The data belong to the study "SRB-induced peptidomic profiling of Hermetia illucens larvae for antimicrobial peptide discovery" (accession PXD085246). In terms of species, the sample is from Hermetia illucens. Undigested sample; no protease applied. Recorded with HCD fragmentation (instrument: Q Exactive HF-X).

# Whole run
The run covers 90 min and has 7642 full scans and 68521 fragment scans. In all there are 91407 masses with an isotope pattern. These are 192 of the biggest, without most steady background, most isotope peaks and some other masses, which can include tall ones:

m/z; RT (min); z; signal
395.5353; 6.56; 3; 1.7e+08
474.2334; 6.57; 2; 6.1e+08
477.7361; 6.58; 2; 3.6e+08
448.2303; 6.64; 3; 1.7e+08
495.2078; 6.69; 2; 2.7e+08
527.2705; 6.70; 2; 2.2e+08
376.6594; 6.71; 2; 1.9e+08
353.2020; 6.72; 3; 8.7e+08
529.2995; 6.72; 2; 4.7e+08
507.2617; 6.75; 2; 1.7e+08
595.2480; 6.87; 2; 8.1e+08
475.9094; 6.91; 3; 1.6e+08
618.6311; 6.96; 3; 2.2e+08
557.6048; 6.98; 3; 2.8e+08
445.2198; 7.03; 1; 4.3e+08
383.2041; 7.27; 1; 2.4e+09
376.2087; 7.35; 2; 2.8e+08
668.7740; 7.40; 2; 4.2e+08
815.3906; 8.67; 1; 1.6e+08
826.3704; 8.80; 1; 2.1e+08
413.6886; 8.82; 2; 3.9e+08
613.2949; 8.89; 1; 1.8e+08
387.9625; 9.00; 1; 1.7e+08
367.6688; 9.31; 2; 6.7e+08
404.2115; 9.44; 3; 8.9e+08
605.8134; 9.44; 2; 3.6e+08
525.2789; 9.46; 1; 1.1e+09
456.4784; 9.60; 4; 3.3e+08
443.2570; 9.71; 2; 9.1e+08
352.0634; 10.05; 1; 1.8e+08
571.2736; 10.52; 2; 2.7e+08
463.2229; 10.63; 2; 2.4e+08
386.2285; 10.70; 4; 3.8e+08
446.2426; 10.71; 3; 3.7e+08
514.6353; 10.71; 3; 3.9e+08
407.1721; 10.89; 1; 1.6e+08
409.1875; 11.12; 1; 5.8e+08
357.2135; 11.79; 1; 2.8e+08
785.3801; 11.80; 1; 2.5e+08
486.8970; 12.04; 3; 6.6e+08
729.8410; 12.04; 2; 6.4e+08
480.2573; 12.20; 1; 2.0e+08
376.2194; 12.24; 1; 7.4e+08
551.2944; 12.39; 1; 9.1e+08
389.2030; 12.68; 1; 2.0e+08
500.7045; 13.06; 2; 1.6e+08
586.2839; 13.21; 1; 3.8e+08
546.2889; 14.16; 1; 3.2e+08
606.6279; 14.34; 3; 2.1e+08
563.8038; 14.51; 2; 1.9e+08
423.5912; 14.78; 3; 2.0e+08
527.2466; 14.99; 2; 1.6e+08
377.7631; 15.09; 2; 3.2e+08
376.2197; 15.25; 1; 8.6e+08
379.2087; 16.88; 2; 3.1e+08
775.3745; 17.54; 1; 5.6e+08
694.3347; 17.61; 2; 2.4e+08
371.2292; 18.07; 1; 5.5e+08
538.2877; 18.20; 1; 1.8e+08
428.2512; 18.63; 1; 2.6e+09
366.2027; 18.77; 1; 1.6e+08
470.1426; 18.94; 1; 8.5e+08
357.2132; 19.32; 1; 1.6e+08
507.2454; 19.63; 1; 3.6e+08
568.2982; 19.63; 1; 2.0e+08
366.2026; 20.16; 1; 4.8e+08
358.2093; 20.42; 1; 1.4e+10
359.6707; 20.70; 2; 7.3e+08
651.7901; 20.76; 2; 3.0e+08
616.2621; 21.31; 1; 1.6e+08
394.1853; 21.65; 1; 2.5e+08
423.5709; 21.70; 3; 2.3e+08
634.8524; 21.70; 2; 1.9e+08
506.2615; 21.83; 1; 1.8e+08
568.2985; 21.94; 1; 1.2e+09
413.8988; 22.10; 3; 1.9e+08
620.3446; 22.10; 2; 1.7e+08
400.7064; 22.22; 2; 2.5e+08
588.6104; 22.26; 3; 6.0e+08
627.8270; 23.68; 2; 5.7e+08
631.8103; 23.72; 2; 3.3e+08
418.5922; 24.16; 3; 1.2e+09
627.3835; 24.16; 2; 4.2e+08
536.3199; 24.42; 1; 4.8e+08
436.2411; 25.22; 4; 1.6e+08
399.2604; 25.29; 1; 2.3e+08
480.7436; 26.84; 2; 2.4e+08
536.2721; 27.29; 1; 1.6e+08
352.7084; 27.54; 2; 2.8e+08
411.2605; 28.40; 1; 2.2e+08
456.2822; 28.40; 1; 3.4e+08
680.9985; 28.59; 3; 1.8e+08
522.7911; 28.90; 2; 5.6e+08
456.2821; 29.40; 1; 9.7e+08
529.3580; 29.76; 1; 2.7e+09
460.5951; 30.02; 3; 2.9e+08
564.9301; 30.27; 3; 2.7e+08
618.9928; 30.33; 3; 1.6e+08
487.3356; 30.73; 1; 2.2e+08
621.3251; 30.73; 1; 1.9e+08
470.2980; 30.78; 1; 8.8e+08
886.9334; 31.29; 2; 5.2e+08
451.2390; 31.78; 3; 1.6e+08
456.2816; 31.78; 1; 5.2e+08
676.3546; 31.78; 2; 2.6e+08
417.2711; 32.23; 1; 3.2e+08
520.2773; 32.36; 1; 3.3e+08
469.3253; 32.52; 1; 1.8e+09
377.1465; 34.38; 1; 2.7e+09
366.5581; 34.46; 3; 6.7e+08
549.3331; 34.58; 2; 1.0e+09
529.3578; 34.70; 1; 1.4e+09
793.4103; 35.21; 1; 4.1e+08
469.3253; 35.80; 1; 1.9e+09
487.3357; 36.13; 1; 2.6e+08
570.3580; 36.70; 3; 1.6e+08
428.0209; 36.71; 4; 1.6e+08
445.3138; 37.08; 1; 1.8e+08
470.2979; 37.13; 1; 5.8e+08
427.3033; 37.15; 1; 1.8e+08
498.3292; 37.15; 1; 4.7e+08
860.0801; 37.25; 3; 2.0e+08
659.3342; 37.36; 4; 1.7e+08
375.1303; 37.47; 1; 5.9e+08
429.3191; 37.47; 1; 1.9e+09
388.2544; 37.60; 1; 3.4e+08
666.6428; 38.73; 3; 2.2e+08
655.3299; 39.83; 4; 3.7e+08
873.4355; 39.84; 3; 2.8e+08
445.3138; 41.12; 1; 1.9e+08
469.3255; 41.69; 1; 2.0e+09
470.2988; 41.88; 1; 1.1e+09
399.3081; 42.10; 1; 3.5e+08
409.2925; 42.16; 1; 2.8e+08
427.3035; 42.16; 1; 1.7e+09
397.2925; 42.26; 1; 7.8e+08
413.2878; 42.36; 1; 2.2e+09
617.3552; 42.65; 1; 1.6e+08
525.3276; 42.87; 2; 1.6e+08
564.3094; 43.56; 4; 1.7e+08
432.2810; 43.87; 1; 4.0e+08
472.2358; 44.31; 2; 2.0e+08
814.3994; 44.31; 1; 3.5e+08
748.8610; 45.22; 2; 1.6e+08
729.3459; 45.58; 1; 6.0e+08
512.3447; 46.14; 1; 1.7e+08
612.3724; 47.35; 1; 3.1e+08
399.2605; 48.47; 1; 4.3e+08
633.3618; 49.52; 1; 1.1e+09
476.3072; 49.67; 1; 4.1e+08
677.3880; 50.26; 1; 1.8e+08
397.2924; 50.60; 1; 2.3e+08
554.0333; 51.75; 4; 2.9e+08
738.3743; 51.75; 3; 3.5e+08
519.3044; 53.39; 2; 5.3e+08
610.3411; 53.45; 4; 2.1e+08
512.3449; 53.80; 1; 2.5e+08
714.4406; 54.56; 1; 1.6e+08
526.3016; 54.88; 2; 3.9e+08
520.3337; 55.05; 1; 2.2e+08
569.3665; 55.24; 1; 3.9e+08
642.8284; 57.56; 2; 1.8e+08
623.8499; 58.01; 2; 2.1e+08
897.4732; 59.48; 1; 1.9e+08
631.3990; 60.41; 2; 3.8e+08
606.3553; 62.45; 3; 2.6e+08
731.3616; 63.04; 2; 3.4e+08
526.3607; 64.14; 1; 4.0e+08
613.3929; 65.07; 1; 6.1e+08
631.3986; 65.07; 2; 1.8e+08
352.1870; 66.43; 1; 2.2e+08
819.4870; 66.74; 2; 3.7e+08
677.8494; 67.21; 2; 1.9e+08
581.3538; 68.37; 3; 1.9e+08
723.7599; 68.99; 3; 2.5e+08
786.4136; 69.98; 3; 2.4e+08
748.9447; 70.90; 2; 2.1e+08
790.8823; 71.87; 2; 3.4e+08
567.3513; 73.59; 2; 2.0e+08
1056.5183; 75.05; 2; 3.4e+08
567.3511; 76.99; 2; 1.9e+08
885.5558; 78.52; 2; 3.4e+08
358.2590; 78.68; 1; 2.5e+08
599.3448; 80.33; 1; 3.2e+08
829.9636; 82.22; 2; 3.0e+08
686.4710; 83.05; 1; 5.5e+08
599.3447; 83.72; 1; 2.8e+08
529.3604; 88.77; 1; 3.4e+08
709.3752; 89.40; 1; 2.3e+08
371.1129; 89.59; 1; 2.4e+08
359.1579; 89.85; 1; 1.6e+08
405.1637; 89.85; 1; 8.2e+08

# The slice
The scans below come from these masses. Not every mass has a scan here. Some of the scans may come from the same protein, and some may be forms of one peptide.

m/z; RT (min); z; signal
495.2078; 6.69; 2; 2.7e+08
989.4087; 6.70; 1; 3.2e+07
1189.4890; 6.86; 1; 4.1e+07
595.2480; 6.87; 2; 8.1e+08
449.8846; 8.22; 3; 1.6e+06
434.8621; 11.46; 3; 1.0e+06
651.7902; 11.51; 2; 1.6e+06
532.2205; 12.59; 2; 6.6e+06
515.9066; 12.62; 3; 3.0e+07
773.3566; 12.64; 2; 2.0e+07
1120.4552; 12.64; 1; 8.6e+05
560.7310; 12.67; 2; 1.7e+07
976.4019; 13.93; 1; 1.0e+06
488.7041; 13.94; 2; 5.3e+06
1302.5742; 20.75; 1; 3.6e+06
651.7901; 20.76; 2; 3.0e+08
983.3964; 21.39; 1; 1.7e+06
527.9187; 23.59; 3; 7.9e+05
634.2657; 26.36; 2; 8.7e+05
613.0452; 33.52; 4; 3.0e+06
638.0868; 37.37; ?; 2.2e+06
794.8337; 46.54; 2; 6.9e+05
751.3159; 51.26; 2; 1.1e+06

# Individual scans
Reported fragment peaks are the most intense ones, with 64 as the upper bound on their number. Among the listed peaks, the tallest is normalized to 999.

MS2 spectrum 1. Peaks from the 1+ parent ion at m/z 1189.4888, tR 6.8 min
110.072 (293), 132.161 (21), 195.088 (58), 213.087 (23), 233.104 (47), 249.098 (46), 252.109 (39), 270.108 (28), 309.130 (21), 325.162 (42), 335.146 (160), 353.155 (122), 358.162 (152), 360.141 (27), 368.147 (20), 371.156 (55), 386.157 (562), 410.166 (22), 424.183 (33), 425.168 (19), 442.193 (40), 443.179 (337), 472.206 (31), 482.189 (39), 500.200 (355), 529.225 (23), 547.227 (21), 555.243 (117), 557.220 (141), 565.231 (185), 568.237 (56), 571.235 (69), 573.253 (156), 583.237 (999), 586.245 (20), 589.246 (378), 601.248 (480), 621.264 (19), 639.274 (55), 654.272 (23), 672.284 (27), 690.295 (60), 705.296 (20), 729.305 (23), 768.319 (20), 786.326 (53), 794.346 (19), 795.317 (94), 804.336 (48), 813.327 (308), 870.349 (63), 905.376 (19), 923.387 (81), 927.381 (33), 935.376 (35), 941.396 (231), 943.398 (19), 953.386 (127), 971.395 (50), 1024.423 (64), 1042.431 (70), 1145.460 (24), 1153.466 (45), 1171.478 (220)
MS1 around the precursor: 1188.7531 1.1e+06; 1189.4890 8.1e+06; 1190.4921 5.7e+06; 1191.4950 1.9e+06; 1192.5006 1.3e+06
Fragment annotation: 110.072 imm. H, 195.088 int HG, 213.087 int PD, 249.098 b2, 252.109 int HGG, 270.108 int PDG, 353.155 int HGGT, 358.162 a3, 371.156 int GTPD, 386.157 b3, 442.193 int PDGTA, 443.179 b4, 472.206 a5, 500.200 b5, 571.235 y6-H2O, 573.253 a6, 583.237 b6-H2O, 589.246 y6, 601.248 b6, 672.284 y7-H2O, 690.295 y7, 729.305 y8-H2O, 786.326 y9-H2O, 795.317 b8-H2O, 804.336 y9, 813.327 b8, 870.349 b9, 923.387 y10-H2O, 941.396 y10, 943.398 a10, 953.386 b10-H2O, 971.395 b10, 1024.423 b11-H2O, 1042.431 b11, 1171.478 parent-H2O
Interpretation: [Gln->pyro-Glu]-QHHGGTPDGTAE - 0.99

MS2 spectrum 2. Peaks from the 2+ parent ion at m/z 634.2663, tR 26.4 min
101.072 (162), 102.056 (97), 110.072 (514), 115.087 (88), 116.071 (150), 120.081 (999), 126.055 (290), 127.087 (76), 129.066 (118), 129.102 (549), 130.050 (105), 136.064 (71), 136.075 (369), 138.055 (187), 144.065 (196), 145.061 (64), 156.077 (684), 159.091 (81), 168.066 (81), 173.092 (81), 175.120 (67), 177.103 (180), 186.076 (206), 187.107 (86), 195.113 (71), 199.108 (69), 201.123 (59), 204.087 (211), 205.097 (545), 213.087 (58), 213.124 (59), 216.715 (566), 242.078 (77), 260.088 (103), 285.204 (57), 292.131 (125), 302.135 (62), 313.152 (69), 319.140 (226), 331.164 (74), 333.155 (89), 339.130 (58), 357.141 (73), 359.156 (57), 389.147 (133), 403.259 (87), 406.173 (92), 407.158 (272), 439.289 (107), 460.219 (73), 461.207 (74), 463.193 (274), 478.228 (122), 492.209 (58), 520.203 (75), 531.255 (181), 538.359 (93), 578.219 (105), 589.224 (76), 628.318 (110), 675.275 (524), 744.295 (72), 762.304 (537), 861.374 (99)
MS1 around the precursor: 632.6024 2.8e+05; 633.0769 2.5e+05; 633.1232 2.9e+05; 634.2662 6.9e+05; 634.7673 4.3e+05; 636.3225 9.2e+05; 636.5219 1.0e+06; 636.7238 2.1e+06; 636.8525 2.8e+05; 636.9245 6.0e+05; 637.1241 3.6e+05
Fragment annotation: 110.072 imm. H, 120.081 imm. F, 136.075 imm. Y, 145.061 int GS, 156.077 y1, 177.103 a2, 187.107 int VS, 205.097 b2, 213.087 int PD, 242.078 int GSD-H2O, 260.088 int GSD, 292.131 b3, 302.135 int SDV, 319.140 y2, 357.141 int SPDG, 359.156 int GSDV, 389.147 b4-H2O, 406.173 y3, 407.158 b4, 463.193 y4, 520.203 int PDGSY, 578.219 y5, 675.275 y6, 744.295 y7-H2O, 762.304 y7, 861.374 y8
Interpretation: FGSDVSPDGSYH - 0.99

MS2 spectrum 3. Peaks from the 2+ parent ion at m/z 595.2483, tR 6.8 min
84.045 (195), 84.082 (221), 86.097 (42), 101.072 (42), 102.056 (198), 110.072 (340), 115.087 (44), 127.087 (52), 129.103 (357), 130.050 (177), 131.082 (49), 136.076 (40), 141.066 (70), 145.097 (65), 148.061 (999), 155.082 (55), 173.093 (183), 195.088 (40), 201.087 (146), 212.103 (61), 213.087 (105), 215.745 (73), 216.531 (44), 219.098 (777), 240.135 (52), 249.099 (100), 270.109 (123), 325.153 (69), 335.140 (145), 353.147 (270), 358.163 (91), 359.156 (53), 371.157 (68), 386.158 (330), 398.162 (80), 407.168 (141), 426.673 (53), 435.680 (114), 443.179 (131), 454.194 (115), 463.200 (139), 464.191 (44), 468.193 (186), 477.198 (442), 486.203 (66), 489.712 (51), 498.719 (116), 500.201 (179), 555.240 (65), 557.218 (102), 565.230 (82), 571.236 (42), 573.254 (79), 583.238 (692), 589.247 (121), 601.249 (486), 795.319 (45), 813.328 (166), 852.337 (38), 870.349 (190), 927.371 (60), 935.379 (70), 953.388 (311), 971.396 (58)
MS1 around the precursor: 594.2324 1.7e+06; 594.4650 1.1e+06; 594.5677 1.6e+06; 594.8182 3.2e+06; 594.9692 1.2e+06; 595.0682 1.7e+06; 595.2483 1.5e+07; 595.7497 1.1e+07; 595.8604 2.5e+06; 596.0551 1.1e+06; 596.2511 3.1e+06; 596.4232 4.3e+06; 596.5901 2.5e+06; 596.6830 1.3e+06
The same neutral mass as scan 1, in a different charge state and at about the same time. Recurring here: scan 1's b3, b4, b5, b6, b8, b9, b10 and y6.
Fragment annotation: 84.045 a1, 101.072 imm. Q, 102.056 imm. E, 110.072 imm. H, 130.050 y1-H2O, 145.097 int TA-CO, 148.061 y1, 155.082 int TA-H2O, 173.093 int TA, 195.088 int HG, 201.087 y2-H2O, 213.087 int PD, 219.098 y2, 249.099 b2, 270.109 int PDG, 358.163 a3, 359.156 y4-H2O, 371.157 int GTPD, 386.158 b3, 398.162 b8-H2O++, 407.168 b8++, 426.673 b9-H2O++, 435.680 b9++, 443.179 b4, 477.198 b10-H2O++, 486.203 b10++, 500.201 b5, 571.236 y6-H2O, 573.254 a6, 583.238 b6-H2O, 589.247 y6, 601.249 b6, 795.319 b8-H2O, 813.328 b8, 852.337 b9-H2O, 870.349 b9, 953.388 b10-H2O, 971.396 b10
Interpretation: [Gln->pyro-Glu]-QHHGGTPDGTAE - 0.99

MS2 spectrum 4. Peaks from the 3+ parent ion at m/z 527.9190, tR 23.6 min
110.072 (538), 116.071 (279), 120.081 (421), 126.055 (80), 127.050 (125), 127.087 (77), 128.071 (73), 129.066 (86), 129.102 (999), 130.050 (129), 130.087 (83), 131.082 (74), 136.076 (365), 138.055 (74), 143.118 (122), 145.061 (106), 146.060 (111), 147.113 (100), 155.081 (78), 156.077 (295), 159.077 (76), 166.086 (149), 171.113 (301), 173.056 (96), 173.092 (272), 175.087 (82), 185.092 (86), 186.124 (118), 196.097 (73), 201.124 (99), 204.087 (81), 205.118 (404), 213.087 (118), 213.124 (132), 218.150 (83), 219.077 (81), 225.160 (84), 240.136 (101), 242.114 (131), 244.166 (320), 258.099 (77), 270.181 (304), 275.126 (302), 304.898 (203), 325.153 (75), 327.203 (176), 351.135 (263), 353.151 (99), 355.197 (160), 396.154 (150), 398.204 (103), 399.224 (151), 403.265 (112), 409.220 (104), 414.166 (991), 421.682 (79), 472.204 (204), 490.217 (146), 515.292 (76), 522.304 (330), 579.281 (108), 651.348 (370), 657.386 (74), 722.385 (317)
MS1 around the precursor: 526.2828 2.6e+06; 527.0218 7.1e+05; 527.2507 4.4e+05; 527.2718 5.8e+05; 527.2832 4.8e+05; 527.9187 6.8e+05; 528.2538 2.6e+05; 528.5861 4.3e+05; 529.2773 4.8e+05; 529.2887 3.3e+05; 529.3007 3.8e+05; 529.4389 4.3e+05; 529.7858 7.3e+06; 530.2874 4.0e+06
Fragment annotation: 110.072 imm. H, 120.081 imm. F, 166.086 y1, 275.126 b2, 409.220 y3, 421.682 b9-H2O++, 472.204 b5-H2O, 490.217 b5, 522.304 y4, 651.348 y5, 722.385 y6
Interpretation: HHGGTPDGTAEIRSF - 0.99

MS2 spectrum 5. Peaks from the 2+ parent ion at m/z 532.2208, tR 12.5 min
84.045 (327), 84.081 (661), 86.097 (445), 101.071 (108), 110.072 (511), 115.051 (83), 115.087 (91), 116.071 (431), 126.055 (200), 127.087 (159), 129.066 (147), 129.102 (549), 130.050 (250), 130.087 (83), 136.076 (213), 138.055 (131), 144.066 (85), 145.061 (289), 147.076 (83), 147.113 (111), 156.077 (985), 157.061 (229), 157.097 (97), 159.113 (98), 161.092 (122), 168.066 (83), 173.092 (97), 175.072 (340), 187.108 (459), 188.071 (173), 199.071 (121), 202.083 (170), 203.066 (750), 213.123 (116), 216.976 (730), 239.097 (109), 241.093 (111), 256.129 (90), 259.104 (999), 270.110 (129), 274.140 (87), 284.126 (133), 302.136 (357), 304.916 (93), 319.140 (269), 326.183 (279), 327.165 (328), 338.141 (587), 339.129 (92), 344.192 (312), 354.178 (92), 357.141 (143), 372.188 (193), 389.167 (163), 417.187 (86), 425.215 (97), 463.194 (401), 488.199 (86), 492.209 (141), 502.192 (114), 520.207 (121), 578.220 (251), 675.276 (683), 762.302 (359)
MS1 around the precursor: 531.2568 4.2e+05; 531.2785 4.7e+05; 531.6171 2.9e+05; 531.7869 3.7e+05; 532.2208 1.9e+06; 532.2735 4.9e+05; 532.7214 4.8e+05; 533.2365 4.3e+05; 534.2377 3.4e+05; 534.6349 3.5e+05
Against scan 2, the neutral mass is about 204.09 Da lighter. Shared peaks include that scan's y1, y2, y4, y5, y6 and y7. Shifted by that mass: scan 2's b4 to 203.066 (b2 here).
Fragment annotation: 110.072 imm. H, 136.076 imm. Y, 156.077 y1, 175.072 a2, 203.066 b2, 270.110 int PDG, 274.140 a3, 284.126 b3-H2O, 302.136 b3, 319.140 y2, 338.141 y6++, 357.141 int SPDG, 389.167 b4, 463.194 y4, 520.207 int PDGSY, 578.220 y5, 675.276 y6, 762.302 y7
Interpretation: SDVSPDGSYH - 0.99

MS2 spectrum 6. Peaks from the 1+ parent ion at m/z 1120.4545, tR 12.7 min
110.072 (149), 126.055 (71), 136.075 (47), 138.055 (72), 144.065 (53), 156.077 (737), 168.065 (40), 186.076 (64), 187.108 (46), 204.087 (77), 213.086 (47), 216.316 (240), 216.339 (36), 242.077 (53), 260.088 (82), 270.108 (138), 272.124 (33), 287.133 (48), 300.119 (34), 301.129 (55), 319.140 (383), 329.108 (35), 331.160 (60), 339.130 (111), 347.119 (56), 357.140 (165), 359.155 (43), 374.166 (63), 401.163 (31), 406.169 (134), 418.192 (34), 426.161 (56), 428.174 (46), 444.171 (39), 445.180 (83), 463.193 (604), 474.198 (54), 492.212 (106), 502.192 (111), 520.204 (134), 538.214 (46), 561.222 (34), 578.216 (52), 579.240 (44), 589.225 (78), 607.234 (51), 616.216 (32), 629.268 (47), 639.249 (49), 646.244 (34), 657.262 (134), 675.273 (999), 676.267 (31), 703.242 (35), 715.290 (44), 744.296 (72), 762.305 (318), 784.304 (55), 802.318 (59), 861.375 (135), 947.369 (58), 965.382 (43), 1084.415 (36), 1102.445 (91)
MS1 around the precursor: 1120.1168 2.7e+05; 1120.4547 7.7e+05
Compared with scan 5, the neutral mass is about 57.02 Da heavier. The peaks in common include that scan's y1, y2, y4, y5, y6 and y7. Moved by the same mass: scan 5's b2 to 260.088 (b3 here), b3 to 359.155 (b4 here).
Fragment annotation: 110.072 imm. H, 136.075 imm. Y, 156.077 y1, 187.108 int VS, 213.086 int PD, 260.088 b3, 270.108 int PDG, 300.119 int SPD, 301.129 y2-H2O, 319.140 y2, 331.160 a4, 357.140 int SPDG, 359.155 b4, 406.169 y3, 428.174 b5-H2O, 445.180 y4-H2O, 463.193 y4, 520.204 int PDGSY, 578.216 y5, 657.262 y6-H2O, 675.273 y6, 715.290 b8, 744.296 y7-H2O, 762.305 y7, 784.304 b9-H2O, 802.318 b9, 861.375 y8, 947.369 b10-H2O, 965.382 b10, 1102.445 parent-H2O
Interpretation: GSDVSPDGSYH - 0.99

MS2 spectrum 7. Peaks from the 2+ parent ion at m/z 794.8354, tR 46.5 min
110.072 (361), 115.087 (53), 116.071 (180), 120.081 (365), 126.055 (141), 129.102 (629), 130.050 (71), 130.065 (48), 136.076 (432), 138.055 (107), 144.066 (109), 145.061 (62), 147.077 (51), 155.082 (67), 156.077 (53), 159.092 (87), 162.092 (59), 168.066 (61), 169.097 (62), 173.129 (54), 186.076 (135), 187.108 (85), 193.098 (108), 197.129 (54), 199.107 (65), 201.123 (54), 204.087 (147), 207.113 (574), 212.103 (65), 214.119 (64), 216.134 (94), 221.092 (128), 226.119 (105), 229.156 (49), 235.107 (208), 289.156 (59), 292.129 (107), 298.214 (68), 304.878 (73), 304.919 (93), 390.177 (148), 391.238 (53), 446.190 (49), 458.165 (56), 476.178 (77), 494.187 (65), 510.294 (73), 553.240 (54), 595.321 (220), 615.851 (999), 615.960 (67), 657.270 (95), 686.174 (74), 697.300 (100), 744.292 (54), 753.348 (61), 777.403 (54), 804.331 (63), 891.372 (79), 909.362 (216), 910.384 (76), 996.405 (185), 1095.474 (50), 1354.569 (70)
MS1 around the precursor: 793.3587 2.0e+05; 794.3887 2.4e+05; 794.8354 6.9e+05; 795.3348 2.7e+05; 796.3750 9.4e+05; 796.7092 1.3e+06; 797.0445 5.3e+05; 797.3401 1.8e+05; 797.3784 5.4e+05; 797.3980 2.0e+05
Fragment annotation: 110.072 imm. H, 120.081 imm. F, 136.076 imm. Y, 207.113 a2, 235.107 b2, 292.129 b3, 390.177 y3, 476.178 b5-H2O, 494.187 b5, 553.240 y4, 697.300 y6, 996.405 y9, 1095.474 y10
Interpretation: SFGSDVSPDGSYHFS - 0.99

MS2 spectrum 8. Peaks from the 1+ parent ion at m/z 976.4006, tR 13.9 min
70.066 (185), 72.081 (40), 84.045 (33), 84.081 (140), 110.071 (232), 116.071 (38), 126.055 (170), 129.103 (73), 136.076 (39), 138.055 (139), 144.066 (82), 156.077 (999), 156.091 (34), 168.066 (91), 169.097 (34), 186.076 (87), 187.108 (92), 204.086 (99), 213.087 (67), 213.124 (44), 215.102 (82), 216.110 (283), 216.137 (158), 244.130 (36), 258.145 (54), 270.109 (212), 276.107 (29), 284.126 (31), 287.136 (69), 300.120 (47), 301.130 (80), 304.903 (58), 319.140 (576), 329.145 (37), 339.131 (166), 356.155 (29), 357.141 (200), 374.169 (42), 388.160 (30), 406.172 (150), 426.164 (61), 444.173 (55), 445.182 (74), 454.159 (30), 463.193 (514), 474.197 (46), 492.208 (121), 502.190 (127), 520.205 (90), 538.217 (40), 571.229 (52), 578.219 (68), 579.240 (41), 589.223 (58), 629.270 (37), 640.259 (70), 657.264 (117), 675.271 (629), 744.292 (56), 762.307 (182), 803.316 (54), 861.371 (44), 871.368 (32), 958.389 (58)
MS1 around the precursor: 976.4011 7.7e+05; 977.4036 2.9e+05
Compared with scan 5, the neutral mass is about 87.03 Da lighter. Recurring here: scan 5's y1, y2, y4, y5, y6 and y7. Moved by the same mass: scan 5's b3 to 215.102 (b2 here).
Fragment annotation: 70.066 imm. P, 72.081 imm. V, 110.071 imm. H, 136.076 imm. Y, 156.077 y1, 187.108 a2, 213.087 int PD, 215.102 b2, 270.109 int PDG, 300.120 int SPD, 301.130 y2-H2O, 319.140 y2, 357.141 int SPDG, 388.160 y3-H2O, 406.172 y3, 445.182 y4-H2O, 463.193 y4, 520.205 int PDGSY, 571.229 b6, 578.219 y5, 640.259 b7-H2O, 657.264 y6-H2O, 675.271 y6, 744.292 y7-H2O, 762.307 y7, 803.316 b8-H2O, 861.371 y8, 958.389 parent-H2O
Interpretation: DVSPDGSYH - 0.99

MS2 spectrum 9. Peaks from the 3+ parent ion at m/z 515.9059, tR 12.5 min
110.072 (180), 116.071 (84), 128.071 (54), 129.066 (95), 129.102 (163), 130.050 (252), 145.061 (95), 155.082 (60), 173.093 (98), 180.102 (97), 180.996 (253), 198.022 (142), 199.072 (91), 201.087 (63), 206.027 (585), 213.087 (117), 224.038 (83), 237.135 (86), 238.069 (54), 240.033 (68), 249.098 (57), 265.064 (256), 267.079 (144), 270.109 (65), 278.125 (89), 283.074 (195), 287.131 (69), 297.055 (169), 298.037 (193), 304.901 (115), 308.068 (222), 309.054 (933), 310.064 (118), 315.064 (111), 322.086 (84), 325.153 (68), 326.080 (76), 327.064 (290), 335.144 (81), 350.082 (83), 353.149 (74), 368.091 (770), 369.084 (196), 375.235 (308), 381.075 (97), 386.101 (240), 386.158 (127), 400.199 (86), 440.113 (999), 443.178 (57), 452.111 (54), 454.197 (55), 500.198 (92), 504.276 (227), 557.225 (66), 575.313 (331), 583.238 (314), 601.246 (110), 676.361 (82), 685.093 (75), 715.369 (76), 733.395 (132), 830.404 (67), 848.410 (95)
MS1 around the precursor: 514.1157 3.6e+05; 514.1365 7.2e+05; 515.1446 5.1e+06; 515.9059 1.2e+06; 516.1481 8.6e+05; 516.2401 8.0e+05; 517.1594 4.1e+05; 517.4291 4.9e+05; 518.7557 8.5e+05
Compared with scan 3, this peptide measures about 356.21 Da heavier. Recurring here: that scan's b2, b3, b4, b5 and b6. Moved by the same mass: that scan's y1 to 504.276 (y4 here), y2 to 575.313 (y5 here).
Fragment annotation: 110.072 imm. H, 213.087 b4-H2O++, 249.098 b2, 270.109 int PDG, 375.235 y3, 386.158 b3, 443.178 b4, 500.198 b5, 504.276 y4, 575.313 y5, 583.238 b6-H2O, 601.246 b6, 676.361 y6, 715.369 y7-H2O, 830.404 y8-H2O, 848.410 y8
Interpretation: [Gln->pyro-Glu]-QHHGGTPDGTAEIRS - 0.99

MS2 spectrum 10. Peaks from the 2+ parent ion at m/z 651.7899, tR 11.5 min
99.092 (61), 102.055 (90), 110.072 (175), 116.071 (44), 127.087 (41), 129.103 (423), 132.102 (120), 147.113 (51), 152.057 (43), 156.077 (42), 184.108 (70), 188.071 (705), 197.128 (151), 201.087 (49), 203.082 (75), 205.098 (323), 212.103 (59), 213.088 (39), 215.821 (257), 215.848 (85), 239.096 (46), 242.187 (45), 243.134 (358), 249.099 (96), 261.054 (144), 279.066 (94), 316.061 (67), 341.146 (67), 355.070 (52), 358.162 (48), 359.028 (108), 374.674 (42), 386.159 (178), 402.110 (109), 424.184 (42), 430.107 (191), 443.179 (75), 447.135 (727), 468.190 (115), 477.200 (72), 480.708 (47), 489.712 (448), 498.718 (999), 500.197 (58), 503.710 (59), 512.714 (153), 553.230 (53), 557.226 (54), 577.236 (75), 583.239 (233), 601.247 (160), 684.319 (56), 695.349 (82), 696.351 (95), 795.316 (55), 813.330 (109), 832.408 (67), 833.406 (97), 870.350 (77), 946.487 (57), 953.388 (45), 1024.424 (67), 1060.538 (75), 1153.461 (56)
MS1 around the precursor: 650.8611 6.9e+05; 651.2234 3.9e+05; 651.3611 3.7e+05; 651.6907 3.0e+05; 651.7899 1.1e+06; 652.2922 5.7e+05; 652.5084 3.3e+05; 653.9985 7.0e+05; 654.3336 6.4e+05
Relative to scan 3, the neutral mass is about 113.08 Da heavier. Shared peaks include scan 3's b2, b3, b4, b5, b6, b8 and b9.
Fragment annotation: 102.055 imm. E, 110.072 imm. H, 132.102 y1, 243.134 y2-H2O, 249.099 b2, 341.146 b7-NH3++, 358.162 a3, 386.159 b3, 443.179 b4, 477.200 b10-H2O++, 500.197 b5, 512.714 b11-H2O++, 577.236 b12-H2O++, 583.239 b6-H2O, 601.247 b6, 684.319 y7-H2O, 795.316 b8-H2O, 813.330 b8, 870.350 b9, 953.388 b10-H2O, 1024.424 b11-H2O, 1153.461 b12-H2O
Interpretation: [Gln->pyro-Glu]-QHHGGTPDGTAEI - 0.99

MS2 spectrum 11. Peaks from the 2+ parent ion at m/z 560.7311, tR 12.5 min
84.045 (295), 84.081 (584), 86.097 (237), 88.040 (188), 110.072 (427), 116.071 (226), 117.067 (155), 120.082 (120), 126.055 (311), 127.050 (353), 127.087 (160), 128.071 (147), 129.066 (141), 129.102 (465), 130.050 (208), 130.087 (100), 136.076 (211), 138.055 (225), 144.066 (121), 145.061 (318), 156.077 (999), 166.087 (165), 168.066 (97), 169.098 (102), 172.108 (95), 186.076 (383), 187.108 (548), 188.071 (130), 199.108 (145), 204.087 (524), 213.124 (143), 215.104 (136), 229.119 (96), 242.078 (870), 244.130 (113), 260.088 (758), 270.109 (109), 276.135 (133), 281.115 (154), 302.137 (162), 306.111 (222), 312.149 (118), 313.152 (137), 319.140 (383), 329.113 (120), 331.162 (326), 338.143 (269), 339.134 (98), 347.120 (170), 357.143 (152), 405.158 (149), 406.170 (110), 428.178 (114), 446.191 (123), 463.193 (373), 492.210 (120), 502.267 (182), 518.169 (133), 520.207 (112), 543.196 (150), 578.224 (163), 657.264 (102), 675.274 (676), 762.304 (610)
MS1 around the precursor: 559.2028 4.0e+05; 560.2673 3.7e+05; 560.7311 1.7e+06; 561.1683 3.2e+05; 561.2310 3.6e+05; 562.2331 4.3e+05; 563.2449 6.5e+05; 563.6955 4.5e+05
Same neutral mass as scan 6, at another charge and at about the same time. The peaks in common include that scan's b3, y1, y2, y3, y4, y5, y6 and y7.
Fragment annotation: 88.040 imm. D, 110.072 imm. H, 117.067 a2, 127.050 b2-H2O, 136.076 imm. Y, 145.061 b2, 156.077 y1, 169.098 int VS-H2O, 187.108 int VS, 215.104 int DV, 242.078 b3-H2O, 260.088 b3, 270.109 int PDG, 302.137 int SDV, 319.140 y2, 338.143 y6++, 357.143 int SPDG, 406.170 y3, 428.178 b5-H2O, 446.191 b5, 463.193 y4, 520.207 int PDGSY, 578.224 y5, 657.264 y6-H2O, 675.274 y6, 762.304 y7
Interpretation: GSDVSPDGSYH - 0.99

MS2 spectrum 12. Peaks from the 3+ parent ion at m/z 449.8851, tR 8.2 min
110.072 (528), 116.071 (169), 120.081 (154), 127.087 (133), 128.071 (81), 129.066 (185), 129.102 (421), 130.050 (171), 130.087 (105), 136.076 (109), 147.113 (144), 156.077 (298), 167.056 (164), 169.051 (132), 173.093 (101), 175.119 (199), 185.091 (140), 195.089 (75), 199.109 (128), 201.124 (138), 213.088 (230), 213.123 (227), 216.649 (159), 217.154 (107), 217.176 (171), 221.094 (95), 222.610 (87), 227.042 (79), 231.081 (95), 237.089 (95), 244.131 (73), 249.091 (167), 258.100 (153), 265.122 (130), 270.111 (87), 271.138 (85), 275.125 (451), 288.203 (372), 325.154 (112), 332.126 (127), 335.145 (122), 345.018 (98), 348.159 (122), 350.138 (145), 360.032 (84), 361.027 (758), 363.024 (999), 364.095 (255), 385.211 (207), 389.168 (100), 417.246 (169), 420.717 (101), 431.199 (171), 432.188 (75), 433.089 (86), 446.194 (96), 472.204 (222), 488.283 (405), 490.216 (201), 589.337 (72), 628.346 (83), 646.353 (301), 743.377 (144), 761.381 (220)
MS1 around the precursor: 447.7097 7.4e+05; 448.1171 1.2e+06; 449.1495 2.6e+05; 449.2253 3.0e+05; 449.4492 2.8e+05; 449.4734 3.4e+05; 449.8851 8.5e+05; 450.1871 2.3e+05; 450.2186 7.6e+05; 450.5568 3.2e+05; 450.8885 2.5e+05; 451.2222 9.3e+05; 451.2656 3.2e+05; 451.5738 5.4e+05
Against scan 4, the neutral mass is about 234.10 Da lighter. Recurring here: scan 4's b2 and b5. Shifted by that mass: scan 4's y3 to 175.119 (y1 here), y4 to 288.203 (y2 here), y5 to 417.246 (y3 here), y6 to 488.283 (y4 here).
Fragment annotation: 110.072 imm. H, 175.119 y1, 195.089 b4++, 270.111 int PDG, 275.125 b2, 288.203 y2, 389.168 b4, 417.246 y3, 420.717 y8-H2O++, 472.204 b5-H2O, 488.283 y4, 490.216 b5, 628.346 y6-H2O, 646.353 y6, 761.381 y7
Interpretation: HHGGTPDGTAEIR - 0.99

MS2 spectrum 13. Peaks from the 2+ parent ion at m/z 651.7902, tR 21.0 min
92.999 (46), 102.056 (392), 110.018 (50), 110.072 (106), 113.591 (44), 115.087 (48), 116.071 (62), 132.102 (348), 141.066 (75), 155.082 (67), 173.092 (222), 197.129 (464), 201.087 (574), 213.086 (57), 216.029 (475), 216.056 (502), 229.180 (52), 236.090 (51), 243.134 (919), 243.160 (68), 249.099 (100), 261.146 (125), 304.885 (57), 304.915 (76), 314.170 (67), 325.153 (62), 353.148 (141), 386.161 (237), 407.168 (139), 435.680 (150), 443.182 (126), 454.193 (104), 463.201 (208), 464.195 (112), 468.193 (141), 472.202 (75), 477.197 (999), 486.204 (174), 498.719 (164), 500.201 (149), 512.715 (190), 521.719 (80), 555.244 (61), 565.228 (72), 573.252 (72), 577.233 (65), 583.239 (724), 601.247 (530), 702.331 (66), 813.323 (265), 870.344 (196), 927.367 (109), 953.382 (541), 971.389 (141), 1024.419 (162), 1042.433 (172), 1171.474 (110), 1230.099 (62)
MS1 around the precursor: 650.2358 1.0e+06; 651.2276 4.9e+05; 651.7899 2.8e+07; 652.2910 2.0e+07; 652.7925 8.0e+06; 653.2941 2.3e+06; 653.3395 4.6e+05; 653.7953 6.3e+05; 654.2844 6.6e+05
The same precursor as scan 10, but 9 min later. Recurring here: that scan's b2, b3, b4, b5, b6, b8, b9 and y1.
Fragment annotation: 102.056 imm. E, 110.072 imm. H, 132.102 y1, 155.082 int TA-H2O, 173.092 int TA, 201.087 int AE, 213.086 int PD, 243.134 y2-H2O, 249.099 b2, 261.146 y2, 314.170 y3-H2O, 386.161 b3, 407.168 b8++, 435.680 b9++, 443.182 b4, 472.202 a5, 477.197 b10-H2O++, 486.204 b10++, 500.201 b5, 512.715 b11-H2O++, 521.719 b11++, 573.252 a6, 577.233 b12-H2O++, 583.239 b6-H2O, 601.247 b6, 702.331 y7, 813.323 b8, 870.344 b9, 953.382 b10-H2O, 971.389 b10, 1024.419 b11-H2O, 1042.433 b11, 1171.474 b12
Interpretation: [Gln->pyro-Glu]-QHHGGTPDGTAEI - 0.99

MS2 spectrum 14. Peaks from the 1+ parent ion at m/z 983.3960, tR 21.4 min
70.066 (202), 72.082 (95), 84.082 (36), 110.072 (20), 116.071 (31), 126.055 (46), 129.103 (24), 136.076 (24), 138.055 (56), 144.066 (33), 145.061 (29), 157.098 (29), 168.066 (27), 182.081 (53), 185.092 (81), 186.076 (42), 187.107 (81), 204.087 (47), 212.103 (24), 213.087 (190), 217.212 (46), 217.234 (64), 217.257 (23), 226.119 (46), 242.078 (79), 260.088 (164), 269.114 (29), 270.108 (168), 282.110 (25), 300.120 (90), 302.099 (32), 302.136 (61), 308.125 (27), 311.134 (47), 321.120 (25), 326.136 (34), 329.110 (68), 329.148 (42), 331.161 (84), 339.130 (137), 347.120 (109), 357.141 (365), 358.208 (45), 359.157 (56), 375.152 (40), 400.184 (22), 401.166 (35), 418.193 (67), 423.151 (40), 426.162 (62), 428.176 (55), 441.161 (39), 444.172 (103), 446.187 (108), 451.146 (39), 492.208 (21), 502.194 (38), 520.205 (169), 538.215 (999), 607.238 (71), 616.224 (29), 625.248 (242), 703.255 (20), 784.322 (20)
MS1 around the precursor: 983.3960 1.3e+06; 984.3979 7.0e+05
Compared with scan 6, the neutral mass is about 137.06 Da lighter. Shared peaks include scan 6's b3 and b4. Shifted by that mass: that scan's y2 to 182.081 (y1 here), y3 to 269.114 (y2 here), y4 to 326.136 (y3 here), y5 to 441.161 (y4 here), y6 to 538.215 (y5 here).
Fragment annotation: 70.066 imm. P, 72.082 imm. V, 136.076 imm. Y, 145.061 b2, 157.098 int SP-CO, 182.081 y1, 185.092 int SP, 187.107 int VS, 213.087 int PD, 260.088 b3, 269.114 y2, 270.108 int PDG, 282.110 int SPD-H2O, 300.120 int SPD, 302.136 int SDV, 308.125 y3-H2O, 326.136 y3, 331.161 a4, 357.141 int SPDG, 359.157 b4, 418.193 a5, 423.151 y4-H2O, 428.176 b5-H2O, 441.161 y4, 446.187 b5, 520.205 y5-H2O, 538.215 y5, 607.238 y6-H2O, 625.248 y6
Interpretation: GSDVSPDGSY - 0.99

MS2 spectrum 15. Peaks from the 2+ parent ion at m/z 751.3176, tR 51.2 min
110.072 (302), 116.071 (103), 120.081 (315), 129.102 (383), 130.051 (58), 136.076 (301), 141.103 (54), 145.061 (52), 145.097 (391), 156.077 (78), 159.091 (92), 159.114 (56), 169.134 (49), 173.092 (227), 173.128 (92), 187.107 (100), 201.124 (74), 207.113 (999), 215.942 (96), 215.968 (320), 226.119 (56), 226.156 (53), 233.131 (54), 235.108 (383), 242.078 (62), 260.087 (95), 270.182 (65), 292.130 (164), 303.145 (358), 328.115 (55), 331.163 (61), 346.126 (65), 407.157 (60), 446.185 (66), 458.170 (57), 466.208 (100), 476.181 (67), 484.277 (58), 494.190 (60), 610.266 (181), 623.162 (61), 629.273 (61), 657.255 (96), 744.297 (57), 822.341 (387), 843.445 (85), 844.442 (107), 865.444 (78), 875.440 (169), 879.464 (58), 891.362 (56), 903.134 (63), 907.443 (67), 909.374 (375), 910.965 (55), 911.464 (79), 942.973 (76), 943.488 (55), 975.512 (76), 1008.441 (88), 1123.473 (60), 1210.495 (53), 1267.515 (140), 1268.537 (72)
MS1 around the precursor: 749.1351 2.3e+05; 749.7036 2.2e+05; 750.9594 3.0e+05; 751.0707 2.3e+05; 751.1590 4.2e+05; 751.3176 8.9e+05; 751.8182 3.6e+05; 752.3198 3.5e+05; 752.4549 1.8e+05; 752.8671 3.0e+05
Against scan 7, this peptide measures about 87.04 Da lighter. Recurring here: scan 7's b2, b3 and b5. Shifted by that mass: that scan's y3 to 303.145 (y2 here), y4 to 466.208 (y3 here), y6 to 610.266 (y5 here), y9 to 909.374 (y8 here), y10 to 1008.441 (y9 here).
Fragment annotation: 110.072 imm. H, 120.081 imm. F, 136.076 imm. Y, 145.061 int GS, 159.114 int VS-CO, 187.107 int VS, 207.113 a2, 235.108 b2, 242.078 int GSD-H2O, 260.087 int GSD, 292.130 b3, 303.145 y2, 407.157 int FGSD, 446.185 y8-H2O++, 466.208 y3, 476.181 b5-H2O, 494.190 b5, 610.266 y5, 822.341 y7, 891.362 y8-H2O, 909.374 y8, 1008.441 y9, 1123.473 y10, 1210.495 y11, 1267.515 y12
Interpretation: SFGSDVSPDGSYHF - 0.99

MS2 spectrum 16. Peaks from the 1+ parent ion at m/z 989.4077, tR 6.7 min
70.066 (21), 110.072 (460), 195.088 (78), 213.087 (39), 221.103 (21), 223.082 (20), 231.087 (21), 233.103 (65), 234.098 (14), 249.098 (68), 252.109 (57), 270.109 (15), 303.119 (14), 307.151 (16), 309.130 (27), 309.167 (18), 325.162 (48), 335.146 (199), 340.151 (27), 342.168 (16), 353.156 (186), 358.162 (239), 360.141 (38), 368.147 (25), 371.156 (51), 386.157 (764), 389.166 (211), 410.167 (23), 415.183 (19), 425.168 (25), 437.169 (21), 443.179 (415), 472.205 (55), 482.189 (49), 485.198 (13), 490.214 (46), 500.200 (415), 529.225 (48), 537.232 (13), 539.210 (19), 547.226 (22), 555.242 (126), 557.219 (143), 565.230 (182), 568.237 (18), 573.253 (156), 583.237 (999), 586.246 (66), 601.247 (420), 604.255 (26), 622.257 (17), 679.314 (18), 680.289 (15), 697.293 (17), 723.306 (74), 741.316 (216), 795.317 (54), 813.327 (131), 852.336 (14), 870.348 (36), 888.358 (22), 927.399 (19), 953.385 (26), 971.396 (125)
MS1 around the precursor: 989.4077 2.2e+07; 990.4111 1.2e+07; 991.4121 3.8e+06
Compared with scan 1, this peptide measures about 200.08 Da lighter. Shared peaks include scan 1's b2, b3, b4, b5, b6, b8 and b9. Shifted by that mass: scan 1's y6 to 389.166 (y4 here), y7 to 490.214 (y5 here), y9 to 604.255 (y7 here), y10 to 741.316 (y8 here).
Fragment annotation: 70.066 imm. P, 110.072 imm. H, 195.088 int HG, 213.087 int PD, 221.103 a2, 249.098 b2, 252.109 int HGG, 270.109 int PDG, 353.156 int HGGT, 358.162 a3, 371.156 y4-H2O, 386.157 b3, 389.166 y4, 415.183 a4, 443.179 b4, 472.205 y5-H2O, 482.189 b5-H2O, 490.214 y5, 500.200 b5, 529.225 y6-H2O, 573.253 a6, 583.237 b6-H2O, 586.246 y7-H2O, 601.247 b6, 604.255 y7, 680.289 b7-H2O, 723.306 y8-H2O, 741.316 y8, 795.317 b8-H2O, 813.327 b8, 852.336 b9-H2O, 870.348 b9, 971.396 parent-H2O
Interpretation: [Gln->pyro-Glu]-QHHGGTPDGT - 0.99

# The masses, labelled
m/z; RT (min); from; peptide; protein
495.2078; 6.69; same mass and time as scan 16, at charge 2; [Gln->pyro-Glu]-QHHGGTPDGT; Pupal cuticle protein Edg-78E (A0A7R8V147)
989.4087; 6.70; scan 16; [Gln->pyro-Glu]-QHHGGTPDGT; Pupal cuticle protein Edg-78E (A0A7R8V147)
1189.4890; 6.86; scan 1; [Gln->pyro-Glu]-QHHGGTPDGTAE; Pupal cuticle protein Edg-78E (A0A7R8V147)
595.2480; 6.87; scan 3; [Gln->pyro-Glu]-QHHGGTPDGTAE; Pupal cuticle protein Edg-78E (A0A7R8V147)
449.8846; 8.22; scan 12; HHGGTPDGTAEIR; Pupal cuticle protein Edg-78E (A0A7R8V147)
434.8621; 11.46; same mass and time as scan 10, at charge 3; [Gln->pyro-Glu]-QHHGGTPDGTAEI; Pupal cuticle protein Edg-78E (A0A7R8V147)
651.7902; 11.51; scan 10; [Gln->pyro-Glu]-QHHGGTPDGTAEI; Pupal cuticle protein Edg-78E (A0A7R8V147)
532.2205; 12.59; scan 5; SDVSPDGSYH; Pupal cuticle protein Edg-78E (A0A7R8V147)
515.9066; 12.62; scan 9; [Gln->pyro-Glu]-QHHGGTPDGTAEIRS; Pupal cuticle protein Edg-78E (A0A7R8V147)
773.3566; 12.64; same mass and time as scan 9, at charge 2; [Gln->pyro-Glu]-QHHGGTPDGTAEIRS; Pupal cuticle protein Edg-78E (A0A7R8V147)
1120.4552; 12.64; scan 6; GSDVSPDGSYH; Pupal cuticle protein Edg-78E (A0A7R8V147)
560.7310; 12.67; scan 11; GSDVSPDGSYH; Pupal cuticle protein Edg-78E (A0A7R8V147)
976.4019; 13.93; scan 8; DVSPDGSYH; Pupal cuticle protein Edg-78E (A0A7R8V147)
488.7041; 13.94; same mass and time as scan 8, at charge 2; DVSPDGSYH; Pupal cuticle protein Edg-78E (A0A7R8V147)
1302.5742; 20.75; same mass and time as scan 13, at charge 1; [Gln->pyro-Glu]-QHHGGTPDGTAEI; Pupal cuticle protein Edg-78E (A0A7R8V147)
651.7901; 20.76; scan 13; [Gln->pyro-Glu]-QHHGGTPDGTAEI; Pupal cuticle protein Edg-78E (A0A7R8V147)
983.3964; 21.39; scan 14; GSDVSPDGSY; Pupal cuticle protein Edg-78E (A0A7R8V147)
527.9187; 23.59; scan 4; HHGGTPDGTAEIRSF; Pupal cuticle protein Edg-78E (A0A7R8V147)
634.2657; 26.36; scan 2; FGSDVSPDGSYH; Pupal cuticle protein Edg-78E (A0A7R8V147)
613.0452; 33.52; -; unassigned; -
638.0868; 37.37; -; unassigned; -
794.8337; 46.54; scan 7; SFGSDVSPDGSYHFS; Pupal cuticle protein Edg-78E (A0A7R8V147)
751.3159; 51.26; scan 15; SFGSDVSPDGSYHF; Pupal cuticle protein Edg-78E (A0A7R8V147)

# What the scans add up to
- Scans 1, 2, 3, 4, 5, 6, 7, 8, 9, 10, 11, 12, 13, 14, 15 and 16: 13 peptides of Pupal cuticle protein Edg-78E (HERILL_LOCUS13155, A0A7R8V147). These scans cover residues 17-45 of its 130 residues.